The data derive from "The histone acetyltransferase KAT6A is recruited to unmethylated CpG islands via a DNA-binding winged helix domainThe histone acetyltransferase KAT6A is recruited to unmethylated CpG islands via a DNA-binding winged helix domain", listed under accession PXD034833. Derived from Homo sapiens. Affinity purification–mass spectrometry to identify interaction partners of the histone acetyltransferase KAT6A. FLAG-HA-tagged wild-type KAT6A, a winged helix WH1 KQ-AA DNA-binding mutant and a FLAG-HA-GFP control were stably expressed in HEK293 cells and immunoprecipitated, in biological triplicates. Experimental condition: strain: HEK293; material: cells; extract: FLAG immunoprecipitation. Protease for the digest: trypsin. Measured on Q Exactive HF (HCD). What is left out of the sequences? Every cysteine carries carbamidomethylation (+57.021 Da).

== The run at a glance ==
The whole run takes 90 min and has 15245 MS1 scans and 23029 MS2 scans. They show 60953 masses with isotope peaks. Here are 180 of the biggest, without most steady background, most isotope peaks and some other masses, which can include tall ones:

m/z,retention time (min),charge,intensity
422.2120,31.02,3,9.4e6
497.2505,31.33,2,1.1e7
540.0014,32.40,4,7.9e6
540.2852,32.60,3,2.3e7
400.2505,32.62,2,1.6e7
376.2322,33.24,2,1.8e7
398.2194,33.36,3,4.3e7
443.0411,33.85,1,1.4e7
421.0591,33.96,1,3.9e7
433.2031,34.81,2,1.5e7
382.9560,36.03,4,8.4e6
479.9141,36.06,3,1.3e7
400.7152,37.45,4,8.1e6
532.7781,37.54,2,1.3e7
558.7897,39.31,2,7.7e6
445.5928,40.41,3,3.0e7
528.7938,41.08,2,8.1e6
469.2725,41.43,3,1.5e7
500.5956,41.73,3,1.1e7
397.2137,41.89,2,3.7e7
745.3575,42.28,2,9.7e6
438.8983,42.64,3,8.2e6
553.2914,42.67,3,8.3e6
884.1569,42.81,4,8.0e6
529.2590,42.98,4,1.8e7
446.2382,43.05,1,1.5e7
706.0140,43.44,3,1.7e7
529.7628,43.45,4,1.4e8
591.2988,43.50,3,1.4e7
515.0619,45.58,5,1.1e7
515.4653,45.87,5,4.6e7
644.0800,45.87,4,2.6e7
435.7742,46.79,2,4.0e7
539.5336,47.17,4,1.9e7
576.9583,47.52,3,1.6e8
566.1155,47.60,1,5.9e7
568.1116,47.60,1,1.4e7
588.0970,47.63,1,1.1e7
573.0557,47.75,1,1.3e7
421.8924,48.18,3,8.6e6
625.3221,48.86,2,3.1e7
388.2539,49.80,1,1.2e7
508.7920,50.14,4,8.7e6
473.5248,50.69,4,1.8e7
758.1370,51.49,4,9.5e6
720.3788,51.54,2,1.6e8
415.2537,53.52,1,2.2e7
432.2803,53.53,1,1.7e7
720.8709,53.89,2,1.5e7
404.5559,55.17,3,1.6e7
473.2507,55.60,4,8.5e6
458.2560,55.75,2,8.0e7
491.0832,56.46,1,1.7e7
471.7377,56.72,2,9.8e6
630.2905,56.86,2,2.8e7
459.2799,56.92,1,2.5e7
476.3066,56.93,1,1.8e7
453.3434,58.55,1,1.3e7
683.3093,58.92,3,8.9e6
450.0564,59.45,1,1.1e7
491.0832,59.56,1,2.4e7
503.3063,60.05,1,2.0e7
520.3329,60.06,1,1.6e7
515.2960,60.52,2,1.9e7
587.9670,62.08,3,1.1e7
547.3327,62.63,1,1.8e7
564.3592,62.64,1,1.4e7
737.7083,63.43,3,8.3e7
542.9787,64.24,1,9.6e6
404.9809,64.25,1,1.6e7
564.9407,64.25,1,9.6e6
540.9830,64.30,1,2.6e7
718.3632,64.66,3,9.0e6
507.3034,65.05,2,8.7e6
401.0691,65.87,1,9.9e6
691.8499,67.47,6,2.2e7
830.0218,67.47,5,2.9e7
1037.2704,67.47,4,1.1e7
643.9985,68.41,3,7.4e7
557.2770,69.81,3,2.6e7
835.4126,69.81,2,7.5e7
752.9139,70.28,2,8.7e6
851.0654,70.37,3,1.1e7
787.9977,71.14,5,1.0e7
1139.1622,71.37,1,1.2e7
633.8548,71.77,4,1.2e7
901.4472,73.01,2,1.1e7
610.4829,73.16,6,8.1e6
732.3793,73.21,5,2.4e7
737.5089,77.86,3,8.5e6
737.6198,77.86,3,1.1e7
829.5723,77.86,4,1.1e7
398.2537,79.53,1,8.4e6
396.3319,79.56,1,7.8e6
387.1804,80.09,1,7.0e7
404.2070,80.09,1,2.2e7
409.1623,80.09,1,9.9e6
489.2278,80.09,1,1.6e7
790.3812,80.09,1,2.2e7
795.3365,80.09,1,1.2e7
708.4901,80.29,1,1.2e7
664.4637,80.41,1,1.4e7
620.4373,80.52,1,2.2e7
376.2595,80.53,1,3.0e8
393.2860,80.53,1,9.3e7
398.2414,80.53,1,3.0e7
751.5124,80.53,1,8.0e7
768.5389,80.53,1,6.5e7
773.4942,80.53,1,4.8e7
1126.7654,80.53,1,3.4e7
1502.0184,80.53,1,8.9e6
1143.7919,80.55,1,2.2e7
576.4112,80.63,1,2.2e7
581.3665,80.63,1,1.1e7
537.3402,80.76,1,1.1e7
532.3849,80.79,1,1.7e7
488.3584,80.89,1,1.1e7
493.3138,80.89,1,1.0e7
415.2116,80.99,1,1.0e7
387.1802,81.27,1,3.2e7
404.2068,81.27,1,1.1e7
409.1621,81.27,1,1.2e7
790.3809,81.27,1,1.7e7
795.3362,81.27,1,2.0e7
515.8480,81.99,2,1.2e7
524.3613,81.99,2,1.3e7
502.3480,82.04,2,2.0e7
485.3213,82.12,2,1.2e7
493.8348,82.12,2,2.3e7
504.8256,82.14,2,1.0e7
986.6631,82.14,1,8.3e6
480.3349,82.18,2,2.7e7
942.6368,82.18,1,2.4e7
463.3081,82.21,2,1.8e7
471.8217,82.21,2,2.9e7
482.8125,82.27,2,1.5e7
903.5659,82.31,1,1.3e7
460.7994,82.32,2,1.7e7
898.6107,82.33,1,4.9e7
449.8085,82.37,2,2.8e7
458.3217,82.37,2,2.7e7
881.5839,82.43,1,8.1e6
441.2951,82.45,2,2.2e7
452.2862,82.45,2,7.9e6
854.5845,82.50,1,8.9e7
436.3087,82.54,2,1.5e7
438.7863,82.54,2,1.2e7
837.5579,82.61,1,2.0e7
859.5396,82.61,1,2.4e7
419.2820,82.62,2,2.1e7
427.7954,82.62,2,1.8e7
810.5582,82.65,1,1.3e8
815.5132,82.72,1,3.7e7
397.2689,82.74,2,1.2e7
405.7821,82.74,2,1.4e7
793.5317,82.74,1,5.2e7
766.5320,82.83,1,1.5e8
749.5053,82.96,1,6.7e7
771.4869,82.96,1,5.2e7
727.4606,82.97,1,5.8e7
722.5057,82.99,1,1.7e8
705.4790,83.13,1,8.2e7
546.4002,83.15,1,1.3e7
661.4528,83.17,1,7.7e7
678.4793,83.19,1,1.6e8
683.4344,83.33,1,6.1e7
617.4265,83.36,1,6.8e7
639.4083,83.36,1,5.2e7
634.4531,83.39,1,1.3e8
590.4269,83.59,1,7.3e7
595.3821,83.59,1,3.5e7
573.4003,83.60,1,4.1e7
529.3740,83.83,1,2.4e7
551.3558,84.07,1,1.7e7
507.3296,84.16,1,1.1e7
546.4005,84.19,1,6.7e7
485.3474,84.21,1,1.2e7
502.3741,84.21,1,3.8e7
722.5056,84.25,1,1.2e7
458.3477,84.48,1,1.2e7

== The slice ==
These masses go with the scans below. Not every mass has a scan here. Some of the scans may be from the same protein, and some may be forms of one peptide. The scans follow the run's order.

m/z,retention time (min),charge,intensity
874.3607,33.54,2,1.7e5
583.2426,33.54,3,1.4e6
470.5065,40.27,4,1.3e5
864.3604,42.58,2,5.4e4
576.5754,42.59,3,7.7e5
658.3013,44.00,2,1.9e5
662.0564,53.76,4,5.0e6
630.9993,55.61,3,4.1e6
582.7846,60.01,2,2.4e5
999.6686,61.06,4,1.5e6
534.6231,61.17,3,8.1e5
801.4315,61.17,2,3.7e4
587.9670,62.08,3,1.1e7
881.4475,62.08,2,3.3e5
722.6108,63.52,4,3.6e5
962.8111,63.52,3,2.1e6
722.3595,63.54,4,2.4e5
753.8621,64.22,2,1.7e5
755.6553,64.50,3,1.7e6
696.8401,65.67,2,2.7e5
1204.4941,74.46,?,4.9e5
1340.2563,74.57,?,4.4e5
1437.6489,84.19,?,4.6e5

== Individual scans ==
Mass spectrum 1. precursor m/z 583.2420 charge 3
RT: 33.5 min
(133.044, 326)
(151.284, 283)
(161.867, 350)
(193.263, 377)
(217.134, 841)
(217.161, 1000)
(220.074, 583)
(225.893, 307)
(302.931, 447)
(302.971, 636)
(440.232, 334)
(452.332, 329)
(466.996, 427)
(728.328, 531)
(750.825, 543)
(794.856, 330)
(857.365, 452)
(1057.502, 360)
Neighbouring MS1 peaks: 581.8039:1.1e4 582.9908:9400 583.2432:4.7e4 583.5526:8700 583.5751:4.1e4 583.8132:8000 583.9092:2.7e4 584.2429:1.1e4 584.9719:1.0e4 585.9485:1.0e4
Peaks accounted for: 440.232: y_3 +QHR, 728.328: y_5 +QC, 857.365: y_6 +E, 1057.502: y_8 +SL, 750.825: y_12++, 133.044: a_1, 220.074: a_2
Leading candidate: CSGEEQSLEQCQHR
Probability correct: 0.90
Source protein: CD5 antigen-like (CD5L, O43866)

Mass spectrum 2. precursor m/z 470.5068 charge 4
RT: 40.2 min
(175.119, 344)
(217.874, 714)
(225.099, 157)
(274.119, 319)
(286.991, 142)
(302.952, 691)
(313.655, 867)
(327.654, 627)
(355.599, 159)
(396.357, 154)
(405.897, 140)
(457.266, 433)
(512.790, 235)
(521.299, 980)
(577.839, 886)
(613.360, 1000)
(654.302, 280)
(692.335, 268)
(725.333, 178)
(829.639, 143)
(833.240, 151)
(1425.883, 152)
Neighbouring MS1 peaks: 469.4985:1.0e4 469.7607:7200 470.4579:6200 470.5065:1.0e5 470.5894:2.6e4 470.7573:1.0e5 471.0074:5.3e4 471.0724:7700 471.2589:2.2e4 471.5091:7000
Peaks accounted for: 175.119: y_1 +R, 521.299: y_9++, 577.839: y_10++ +I, 613.360: y_11++ +A, 654.302: b_6, 327.654: b_6++, 725.333: b_7 +A, 512.790: y_9-NH3++
Leading candidate: [-17.0265]-QDKDAIAILDGIPSRQR
Probability correct: 0.65
Other possibilities: another sequence or form, probability 0.35
Source protein: Anaphase-promoting complex subunit 7 (ANAPC7, Q9UJX3), if the peptide is right

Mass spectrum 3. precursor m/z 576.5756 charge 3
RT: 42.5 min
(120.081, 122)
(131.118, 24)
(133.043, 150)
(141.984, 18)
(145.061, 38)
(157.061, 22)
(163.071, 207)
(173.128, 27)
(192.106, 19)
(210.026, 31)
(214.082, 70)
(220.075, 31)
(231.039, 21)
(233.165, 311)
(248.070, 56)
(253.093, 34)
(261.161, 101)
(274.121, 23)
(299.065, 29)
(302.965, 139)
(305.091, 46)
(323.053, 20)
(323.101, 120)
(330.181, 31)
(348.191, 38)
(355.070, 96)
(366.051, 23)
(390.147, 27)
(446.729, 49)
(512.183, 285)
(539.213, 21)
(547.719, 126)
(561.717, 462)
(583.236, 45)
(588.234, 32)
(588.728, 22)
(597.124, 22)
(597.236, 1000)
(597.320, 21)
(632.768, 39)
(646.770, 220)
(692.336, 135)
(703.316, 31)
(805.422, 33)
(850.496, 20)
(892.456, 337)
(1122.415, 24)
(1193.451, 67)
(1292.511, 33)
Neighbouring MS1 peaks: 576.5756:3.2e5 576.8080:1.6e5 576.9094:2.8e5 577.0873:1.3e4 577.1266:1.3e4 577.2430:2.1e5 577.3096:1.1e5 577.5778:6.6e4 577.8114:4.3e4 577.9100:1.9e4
Peaks accounted for: 163.071: y_2 +SG, 323.101: y_3 +C, 253.093: b_2 +HD, 390.147: b_6++, 512.183: b_8++ +ED, 1122.415: b_9 +V, 561.717: b_9++, 1193.451: b_10 +A, 597.236: b_10++, 646.770: b_11++ +V, 703.316: b_12++ +I, 145.061: y_2-H2O, 305.091: y_3-H2O, 588.234: b_10-H2O++, 588.728: b_10-NH3++, 220.075: internal CS-CO, 248.070: internal CS, 274.121: internal IC, 133.043: imm C(cam)
Leading candidate: HDCTHQEDVAVICSG
Probability correct: 0.99
Source protein: CD5 antigen-like (CD5L, O43866)

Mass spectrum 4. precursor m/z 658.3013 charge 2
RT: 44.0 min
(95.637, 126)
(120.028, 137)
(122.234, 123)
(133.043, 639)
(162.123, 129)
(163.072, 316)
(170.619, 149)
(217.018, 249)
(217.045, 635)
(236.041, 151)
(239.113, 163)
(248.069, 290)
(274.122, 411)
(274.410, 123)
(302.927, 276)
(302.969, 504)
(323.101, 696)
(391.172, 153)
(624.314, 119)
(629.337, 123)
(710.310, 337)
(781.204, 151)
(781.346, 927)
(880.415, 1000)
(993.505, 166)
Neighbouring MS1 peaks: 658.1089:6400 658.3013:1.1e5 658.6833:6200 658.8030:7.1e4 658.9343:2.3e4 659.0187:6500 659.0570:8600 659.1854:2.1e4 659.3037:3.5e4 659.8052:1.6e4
Compared with scan 3, the neutral mass is about 412.12 Da lighter. Shared peaks include that scan's y_2 and y_3. Moved by the same mass, divided by the ion's charge: that scan's b_9 to 710.310 (b_6 here), b_10 to 781.346 (b_7 here), b_10++ to 391.172 (b_7++ here).
Peaks accounted for: 163.072: y_2 +SG, 323.101: y_3 +C, 239.113: b_2 +TH, 710.310: b_6, 781.346: b_7 +A, 391.172: b_7++, 880.415: b_8 +V, 993.505: b_9 +I, 248.069: internal CS, 274.122: internal IC, 133.043: imm C(cam)
Leading candidate: THQEDVAVICSG
Probability correct: 0.99
Source protein: CD5 antigen-like (CD5L, O43866)

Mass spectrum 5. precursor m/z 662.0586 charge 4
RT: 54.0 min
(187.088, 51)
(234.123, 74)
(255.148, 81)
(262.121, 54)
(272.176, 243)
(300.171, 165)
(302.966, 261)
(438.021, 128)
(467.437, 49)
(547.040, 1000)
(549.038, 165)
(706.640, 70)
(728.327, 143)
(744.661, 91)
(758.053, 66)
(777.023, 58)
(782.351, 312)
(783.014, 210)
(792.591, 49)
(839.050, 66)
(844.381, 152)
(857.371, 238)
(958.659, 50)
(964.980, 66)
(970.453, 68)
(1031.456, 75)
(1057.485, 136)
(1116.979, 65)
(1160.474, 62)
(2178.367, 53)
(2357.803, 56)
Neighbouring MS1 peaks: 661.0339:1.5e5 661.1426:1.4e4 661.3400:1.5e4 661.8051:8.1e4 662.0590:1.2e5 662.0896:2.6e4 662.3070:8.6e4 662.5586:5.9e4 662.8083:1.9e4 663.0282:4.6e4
Peaks accounted for: 728.327: y_5, 857.371: y_6 +E, 970.453: y_7 +L, 1057.485: y_8 +S, 744.661: y_18+++, 782.351: y_19+++ +L, 844.381: y_20+++ +W, 300.171: b_2 +IW, 272.176: a_2
Leading candidate: IWLDNVRCSGEEQSLEQCQHR selected as M+1
Probability correct: 0.85
Other possibilities: another sequence or form, probability 0.15
Source protein: CD5 antigen-like (CD5L, O43866)

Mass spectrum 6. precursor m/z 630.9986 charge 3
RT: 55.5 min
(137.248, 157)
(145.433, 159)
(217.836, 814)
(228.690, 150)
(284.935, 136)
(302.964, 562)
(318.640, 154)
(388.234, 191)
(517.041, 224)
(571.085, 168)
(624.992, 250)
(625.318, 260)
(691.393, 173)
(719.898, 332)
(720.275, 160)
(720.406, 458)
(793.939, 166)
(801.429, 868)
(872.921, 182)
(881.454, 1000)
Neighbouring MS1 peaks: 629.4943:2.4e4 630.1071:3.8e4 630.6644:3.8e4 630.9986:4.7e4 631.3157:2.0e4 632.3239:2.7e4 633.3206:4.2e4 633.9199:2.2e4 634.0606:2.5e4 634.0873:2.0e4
Peaks accounted for: 388.234: y_3 +NVR, 691.393: y_12++, 719.898: y_13++ +G, 801.429: y_14++ +Y, 881.454: y_15++ +C, 872.921: y_15-NH3++, 624.992: prec-NH3+++
Leading candidate: KCYGPGVGRIWLDNVR selected as M+1
Probability correct: 0.90
Source protein: CD5 antigen-like (CD5L, O43866)

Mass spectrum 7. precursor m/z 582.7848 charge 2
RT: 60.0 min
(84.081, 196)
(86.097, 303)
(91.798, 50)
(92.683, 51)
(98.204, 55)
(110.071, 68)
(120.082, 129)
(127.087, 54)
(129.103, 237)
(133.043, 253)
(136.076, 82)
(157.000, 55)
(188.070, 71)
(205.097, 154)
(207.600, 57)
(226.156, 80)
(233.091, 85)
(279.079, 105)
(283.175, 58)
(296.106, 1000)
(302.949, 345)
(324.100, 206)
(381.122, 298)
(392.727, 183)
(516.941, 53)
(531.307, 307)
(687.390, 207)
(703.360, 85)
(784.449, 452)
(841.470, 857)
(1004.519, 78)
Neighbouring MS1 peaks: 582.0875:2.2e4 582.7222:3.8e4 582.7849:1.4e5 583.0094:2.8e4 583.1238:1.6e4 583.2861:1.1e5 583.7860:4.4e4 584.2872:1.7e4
Peaks accounted for: 205.097: y_1 +W, 531.307: y_4 +GRI, 687.390: y_6 +GV, 784.449: y_7 +P, 392.727: y_7++, 841.470: y_8 +G, 1004.519: y_9 +Y, 324.100: b_2 +CY, 381.122: b_3 +G, 133.043: a_1, 296.106: a_2, 86.097: imm L/I, 136.076: imm Y
Leading candidate: CYGPGVGRIW
Probability correct: 0.99
Source protein: CD5 antigen-like (CD5L, O43866)

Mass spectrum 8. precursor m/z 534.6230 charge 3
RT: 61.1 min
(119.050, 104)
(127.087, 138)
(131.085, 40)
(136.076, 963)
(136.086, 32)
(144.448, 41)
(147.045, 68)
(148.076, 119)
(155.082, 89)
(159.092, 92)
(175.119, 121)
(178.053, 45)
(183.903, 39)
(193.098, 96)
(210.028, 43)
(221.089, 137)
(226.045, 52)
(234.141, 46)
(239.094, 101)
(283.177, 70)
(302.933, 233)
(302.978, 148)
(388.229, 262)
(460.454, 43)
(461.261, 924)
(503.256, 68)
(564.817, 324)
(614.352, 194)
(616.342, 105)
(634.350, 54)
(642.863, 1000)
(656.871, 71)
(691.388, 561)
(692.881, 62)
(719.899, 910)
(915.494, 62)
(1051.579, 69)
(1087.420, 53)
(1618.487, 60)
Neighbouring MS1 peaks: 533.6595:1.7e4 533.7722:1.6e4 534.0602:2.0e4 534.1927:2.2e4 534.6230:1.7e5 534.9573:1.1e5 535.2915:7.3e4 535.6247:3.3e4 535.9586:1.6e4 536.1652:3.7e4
Peaks accounted for: 175.119: y_1 +R, 388.229: y_3 +NV, 503.256: y_4 +D, 616.342: y_5 +L, 915.494: y_7 +IW, 564.817: y_9++ +GR, 614.352: y_10++ +V, 642.863: y_11++ +G, 691.388: y_12++ +P, 461.261: y_12+++, 719.899: y_13++ +G, 221.089: b_2 +YG, 634.350: y_11-NH3++, 193.098: a_2, 127.087: internal GP-CO, 155.082: internal GP, 136.076: imm Y, 159.092: imm W
Leading candidate: YGPGVGRIWLDNVR
Probability correct: 0.99
Source protein: CD5 antigen-like (CD5L, O43866)

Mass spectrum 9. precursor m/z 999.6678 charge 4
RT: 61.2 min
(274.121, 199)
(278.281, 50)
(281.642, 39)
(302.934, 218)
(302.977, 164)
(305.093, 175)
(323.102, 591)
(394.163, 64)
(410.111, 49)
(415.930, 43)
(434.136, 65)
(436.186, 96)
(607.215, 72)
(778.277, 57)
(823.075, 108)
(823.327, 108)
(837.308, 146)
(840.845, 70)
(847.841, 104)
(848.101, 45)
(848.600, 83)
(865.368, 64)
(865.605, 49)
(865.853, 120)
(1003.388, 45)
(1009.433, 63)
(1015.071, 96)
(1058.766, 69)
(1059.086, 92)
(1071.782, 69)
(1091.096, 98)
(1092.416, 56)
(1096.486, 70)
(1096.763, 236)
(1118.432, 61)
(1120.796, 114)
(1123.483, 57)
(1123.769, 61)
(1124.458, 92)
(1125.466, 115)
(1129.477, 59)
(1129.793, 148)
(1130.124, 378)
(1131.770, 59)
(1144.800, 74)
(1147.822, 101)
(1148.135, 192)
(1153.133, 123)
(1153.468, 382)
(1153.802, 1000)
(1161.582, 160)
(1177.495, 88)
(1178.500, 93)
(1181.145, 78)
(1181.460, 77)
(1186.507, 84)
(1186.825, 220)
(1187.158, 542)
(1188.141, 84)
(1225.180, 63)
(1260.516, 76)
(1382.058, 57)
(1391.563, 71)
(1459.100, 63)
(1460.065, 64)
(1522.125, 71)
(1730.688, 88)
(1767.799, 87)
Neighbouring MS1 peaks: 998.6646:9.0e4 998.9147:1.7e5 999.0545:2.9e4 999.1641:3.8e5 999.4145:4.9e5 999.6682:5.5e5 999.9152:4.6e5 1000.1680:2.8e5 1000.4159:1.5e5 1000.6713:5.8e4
Peaks accounted for: 323.102: y_3 +CSG, 436.186: y_4 +I, 305.093: b_3 +CSG, 434.136: b_4 +E, 778.277: b_7 +EQS, 865.368: b_14++, 1459.100: b_23++, 1058.766: b_25+++ +QE, 1130.124: b_27+++ +DV, 1153.802: b_28+++ +A, 1186.825: b_29+++ +V, 1124.458: y_19-NH3++, 1003.388: b_9-NH3, 1125.466: b_18-NH3++, 1382.058: b_22-NH3++, 1187.158: b_29+++ 13C
Leading candidate: CSGEEQSLEQCQHRFWGFHDCTHQEDVAVICSG selected as M+2
Probability correct: 0.85
Other possibilities: another sequence or form, probability 0.15
Source protein: CD5 antigen-like (CD5L, O43866)

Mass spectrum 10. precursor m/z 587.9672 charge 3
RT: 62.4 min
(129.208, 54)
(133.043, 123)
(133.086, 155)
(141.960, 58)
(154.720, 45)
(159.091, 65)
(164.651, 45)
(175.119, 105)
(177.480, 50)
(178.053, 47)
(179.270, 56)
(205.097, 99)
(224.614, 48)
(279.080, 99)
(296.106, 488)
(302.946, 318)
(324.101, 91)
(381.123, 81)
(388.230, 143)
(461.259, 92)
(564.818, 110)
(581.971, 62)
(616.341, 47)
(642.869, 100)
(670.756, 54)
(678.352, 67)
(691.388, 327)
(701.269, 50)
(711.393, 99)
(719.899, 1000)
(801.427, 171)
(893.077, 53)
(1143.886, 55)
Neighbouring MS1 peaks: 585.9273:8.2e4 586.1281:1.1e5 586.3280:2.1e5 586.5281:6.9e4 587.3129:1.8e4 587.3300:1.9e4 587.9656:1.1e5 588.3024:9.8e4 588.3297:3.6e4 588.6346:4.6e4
Compared with scan 8, the neutral mass is about 160.03 Da heavier. Shared peaks include that scan's y_1, y_3, y_5, y_9++, y_12++, y_12+++ and y_13++. Shifted by that mass: that scan's b_2 to 381.123 (b_3 here).
Peaks accounted for: 175.119: y_1 +R, 388.230: y_3 +NV, 616.341: y_5 +LD, 564.818: y_9++, 691.388: y_12++ +PGV, 461.259: y_12+++, 719.899: y_13++ +G, 801.427: y_14++ +Y, 324.101: b_2 +CY, 381.123: b_3 +G, 133.043: a_1, 296.106: a_2, 159.091: imm W
Leading candidate: CYGPGVGRIWLDNVR
Probability correct: 0.99
Source protein: CD5 antigen-like (CD5L, O43866)

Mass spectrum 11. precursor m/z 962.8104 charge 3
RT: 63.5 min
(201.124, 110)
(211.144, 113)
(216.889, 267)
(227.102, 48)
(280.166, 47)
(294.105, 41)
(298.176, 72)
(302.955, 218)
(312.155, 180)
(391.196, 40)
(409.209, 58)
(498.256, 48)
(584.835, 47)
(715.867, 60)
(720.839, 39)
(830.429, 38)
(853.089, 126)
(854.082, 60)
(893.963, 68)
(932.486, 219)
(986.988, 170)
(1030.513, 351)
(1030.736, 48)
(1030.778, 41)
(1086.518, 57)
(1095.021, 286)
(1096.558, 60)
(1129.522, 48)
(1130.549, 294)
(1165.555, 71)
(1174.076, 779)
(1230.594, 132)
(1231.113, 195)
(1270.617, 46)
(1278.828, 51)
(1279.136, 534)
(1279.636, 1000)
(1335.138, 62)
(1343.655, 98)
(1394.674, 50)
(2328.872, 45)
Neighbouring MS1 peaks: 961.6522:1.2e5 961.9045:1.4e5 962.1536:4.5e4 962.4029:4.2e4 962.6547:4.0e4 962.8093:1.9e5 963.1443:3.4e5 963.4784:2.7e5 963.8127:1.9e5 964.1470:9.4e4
Peaks accounted for: 932.486: y_8, 715.867: y_12++, 893.963: y_15++ +QVE, 986.988: y_17++ +GE, 1030.513: y_18++ +S, 1095.021: y_19++ +E, 1130.549: y_20++ +A, 1174.076: y_21++ +S, 1230.594: y_22++ +I, 1279.136: y_23++ +P, 853.089: y_23+++, 1343.655: y_24++ +E, 201.124: b_2 +VT, 1086.518: y_19-NH3++, 1165.555: y_21-NH3++, 1270.617: y_23-NH3++, 1335.138: y_24-NH3++, 312.155: b_3-H2O, 409.209: b_4-H2O, 211.144: internal PI, 227.102: internal EP, 280.166: internal PIS-H2O, 298.176: internal PIS, 498.256: internal PISAE, 1279.636: y_23++ 13C
Leading candidate: VTEPISAESGEQVERVNEPSILEMSR
Probability correct: 0.90
Source protein: Apolipoprotein L1 (APOL1, O14791)

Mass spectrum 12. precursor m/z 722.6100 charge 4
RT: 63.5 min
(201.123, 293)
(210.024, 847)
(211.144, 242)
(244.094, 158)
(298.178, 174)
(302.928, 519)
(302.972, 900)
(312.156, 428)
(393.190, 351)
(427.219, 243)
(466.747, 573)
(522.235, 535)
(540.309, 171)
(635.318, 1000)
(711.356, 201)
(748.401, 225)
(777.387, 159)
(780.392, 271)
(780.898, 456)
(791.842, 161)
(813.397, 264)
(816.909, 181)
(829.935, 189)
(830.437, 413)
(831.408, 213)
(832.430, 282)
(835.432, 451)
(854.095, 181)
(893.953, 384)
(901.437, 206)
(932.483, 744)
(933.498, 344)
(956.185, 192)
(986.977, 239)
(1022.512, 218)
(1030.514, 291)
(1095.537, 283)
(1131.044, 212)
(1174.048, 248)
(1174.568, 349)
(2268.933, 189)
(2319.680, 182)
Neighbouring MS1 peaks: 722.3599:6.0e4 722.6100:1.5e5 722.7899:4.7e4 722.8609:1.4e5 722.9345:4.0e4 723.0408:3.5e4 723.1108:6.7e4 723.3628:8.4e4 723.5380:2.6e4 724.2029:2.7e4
Peaks accounted for: 393.190: y_3 +MSR, 522.235: y_4 +E, 635.318: y_5 +L, 748.401: y_6 +I, 835.432: y_7 +S, 932.483: y_8 +P, 466.747: y_8++, 780.392: y_13++, 829.935: y_14++ +V, 893.953: y_15++ +Q, 986.977: y_17++ +GE, 1030.514: y_18++ +S, 1174.048: y_21++ +SAE, 201.123: b_2 +VT, 427.219: b_4 +EP, 540.309: b_5 +I, 312.156: b_3-H2O, 1174.568: b_22-NH3++, 211.144: internal PI, 244.094: internal NE, 298.178: internal PIS, 780.898: y_13++ 13C, 830.437: y_14++ 13C
Leading candidate: VTEPISAESGEQVERVNEPSILEMSR selected as M+1
Probability correct: 0.99
Source protein: Apolipoprotein L1 (APOL1, O14791)

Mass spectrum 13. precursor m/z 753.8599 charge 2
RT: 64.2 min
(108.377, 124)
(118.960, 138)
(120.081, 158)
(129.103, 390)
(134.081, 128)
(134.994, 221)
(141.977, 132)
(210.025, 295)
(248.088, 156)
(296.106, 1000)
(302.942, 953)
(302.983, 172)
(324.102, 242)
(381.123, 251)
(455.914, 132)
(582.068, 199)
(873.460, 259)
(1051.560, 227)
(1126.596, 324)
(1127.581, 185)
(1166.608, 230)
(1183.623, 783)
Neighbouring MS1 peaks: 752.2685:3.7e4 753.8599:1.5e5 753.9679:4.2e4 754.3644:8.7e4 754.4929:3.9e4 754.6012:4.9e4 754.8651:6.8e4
Compared with scan 7, this peptide measures about 342.15 Da heavier. Recurring here: that scan's b_2 and b_3. Shifted by that mass: that scan's y_4 to 873.460 (y_7 here), y_7 to 1126.596 (y_10 here), y_8 to 1183.623 (y_11 here).
Peaks accounted for: 248.088: y_2 +DN, 873.460: y_7, 1126.596: y_10 +PGV, 1183.623: y_11 +G, 324.102: b_2 +CY, 381.123: b_3 +G, 296.106: a_2
Leading candidate: CYGPGVGRIWLDN
Probability correct: 0.80
Other possibilities: another sequence or form, probability 0.20
Source protein: CD5 antigen-like (CD5L, O43866), if the peptide is right

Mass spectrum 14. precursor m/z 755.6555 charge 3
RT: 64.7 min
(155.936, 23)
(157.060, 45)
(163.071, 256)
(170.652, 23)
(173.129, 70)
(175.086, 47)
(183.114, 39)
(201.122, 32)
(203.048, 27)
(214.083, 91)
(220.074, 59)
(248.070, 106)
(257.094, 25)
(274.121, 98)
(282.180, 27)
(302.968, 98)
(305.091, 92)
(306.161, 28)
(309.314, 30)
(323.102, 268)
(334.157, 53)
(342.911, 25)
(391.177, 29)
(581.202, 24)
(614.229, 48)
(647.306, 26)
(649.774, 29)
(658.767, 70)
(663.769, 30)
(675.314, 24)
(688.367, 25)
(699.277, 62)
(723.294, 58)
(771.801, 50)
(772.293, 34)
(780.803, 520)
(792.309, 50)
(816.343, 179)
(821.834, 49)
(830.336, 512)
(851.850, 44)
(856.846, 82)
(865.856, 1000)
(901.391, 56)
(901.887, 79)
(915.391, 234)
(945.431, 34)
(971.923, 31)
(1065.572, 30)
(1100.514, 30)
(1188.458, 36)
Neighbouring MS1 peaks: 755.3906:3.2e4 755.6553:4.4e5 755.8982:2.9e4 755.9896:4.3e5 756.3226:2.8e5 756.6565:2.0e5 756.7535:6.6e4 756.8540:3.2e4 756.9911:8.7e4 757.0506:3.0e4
Compared with scan 3, this peptide measures about 537.24 Da heavier. The peaks in common include scan 3's y_2 and y_3. Moved by the same mass, divided by the ion's charge: that scan's b_6++ to 658.767 (b_10++ here), b_8++ to 780.803 (b_12++ here), b_9++ to 830.336 (b_13++ here), b_10++ to 865.856 (b_14++ here), b_11++ to 915.391 (b_15++ here).
Peaks accounted for: 163.071: y_2 +SG, 323.102: y_3 +C, 334.157: b_2 +FW, 391.177: b_3 +G, 1188.458: b_9, 658.767: b_10++ +Q, 723.294: b_11++ +E, 780.803: b_12++ +D, 830.336: b_13++ +V, 865.856: b_14++ +A, 915.391: b_15++ +V, 971.923: b_16++ +I, 305.091: y_3-H2O, 771.801: b_12-H2O++, 772.293: b_12-NH3++, 856.846: b_14-H2O++, 306.161: a_2, 220.074: internal CS-CO, 248.070: internal CS, 274.121: internal IC
Leading candidate: FWGFHDCTHQEDVAVICSG
Probability correct: 0.99
Source protein: CD5 antigen-like (CD5L, O43866)

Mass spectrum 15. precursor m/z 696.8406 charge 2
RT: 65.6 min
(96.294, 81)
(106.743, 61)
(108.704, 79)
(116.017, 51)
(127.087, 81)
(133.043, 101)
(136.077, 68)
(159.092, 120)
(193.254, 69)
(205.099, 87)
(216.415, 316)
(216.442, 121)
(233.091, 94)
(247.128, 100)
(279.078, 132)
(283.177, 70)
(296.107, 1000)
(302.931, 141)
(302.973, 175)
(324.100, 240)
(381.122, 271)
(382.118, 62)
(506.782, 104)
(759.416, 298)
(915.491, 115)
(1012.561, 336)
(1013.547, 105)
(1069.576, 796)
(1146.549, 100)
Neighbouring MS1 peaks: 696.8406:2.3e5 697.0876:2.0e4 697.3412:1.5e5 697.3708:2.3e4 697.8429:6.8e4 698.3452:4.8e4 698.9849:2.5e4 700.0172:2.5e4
Compared with scan 7, the neutral mass is about 228.11 Da heavier. Recurring here: scan 7's b_2 and b_3. Moved by the same mass, divided by the ion's charge: scan 7's y_4 to 759.416 (y_6 here), y_7 to 1012.561 (y_9 here), y_7++ to 506.782 (y_9++ here), y_8 to 1069.576 (y_10 here).
Peaks accounted for: 247.128: y_2 +LD, 759.416: y_6, 1012.561: y_9 +PGV, 506.782: y_9++, 1069.576: y_10 +G, 324.100: b_2 +CY, 381.122: b_3 +G, 1146.549: b_10, 133.043: a_1, 296.107: a_2, 136.077: imm Y, 159.092: imm W
Leading candidate: CYGPGVGRIWLD
Probability correct: 0.85
Other possibilities: another sequence or form, probability 0.15
Source protein: CD5 antigen-like (CD5L, O43866)

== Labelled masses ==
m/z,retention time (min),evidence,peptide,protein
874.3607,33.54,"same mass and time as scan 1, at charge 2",CSGEEQSLEQCQHR,CD5L
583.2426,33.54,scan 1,CSGEEQSLEQCQHR,CD5L
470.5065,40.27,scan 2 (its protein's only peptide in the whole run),[-17.0265]-QDKDAIAILDGIPSRQR (uncertain),"ANAPC7, if the peptide is right (rests on one peptide)"
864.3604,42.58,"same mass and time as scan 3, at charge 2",HDCTHQEDVAVICSG,CD5L
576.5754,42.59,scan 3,HDCTHQEDVAVICSG,CD5L
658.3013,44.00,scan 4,THQEDVAVICSG,CD5L
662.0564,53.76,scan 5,IWLDNVRCSGEEQSLEQCQHR selected as M+1,CD5L
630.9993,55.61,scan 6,KCYGPGVGRIWLDNVR selected as M+1,CD5L
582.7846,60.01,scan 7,CYGPGVGRIW,CD5L
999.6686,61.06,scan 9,CSGEEQSLEQCQHRFWGFHDCTHQEDVAVICSG selected as M+2,CD5L
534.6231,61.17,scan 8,YGPGVGRIWLDNVR,CD5L
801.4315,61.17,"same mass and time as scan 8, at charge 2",YGPGVGRIWLDNVR,CD5L
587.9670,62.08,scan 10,CYGPGVGRIWLDNVR,CD5L
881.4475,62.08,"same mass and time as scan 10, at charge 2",CYGPGVGRIWLDNVR,CD5L
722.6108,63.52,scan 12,VTEPISAESGEQVERVNEPSILEMSR selected as M+1,APOL1
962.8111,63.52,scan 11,VTEPISAESGEQVERVNEPSILEMSR,APOL1
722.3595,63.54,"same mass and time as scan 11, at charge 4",VTEPISAESGEQVERVNEPSILEMSR,APOL1
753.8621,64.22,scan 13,CYGPGVGRIWLDN (uncertain),"CD5L, if the peptide is right"
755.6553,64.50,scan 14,FWGFHDCTHQEDVAVICSG,CD5L
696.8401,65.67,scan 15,CYGPGVGRIWLD,CD5L
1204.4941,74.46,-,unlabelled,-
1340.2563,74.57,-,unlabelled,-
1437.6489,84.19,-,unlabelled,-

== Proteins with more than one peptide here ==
- Scans 1, 3, 4, 5, 6, 7, 8, 9, 10, 14 and 15: 11 peptides of CD5 antigen-like (CD5L, O43866). These scans cover residues 299-347 of its 347 residues. Scan 13 may belong here too.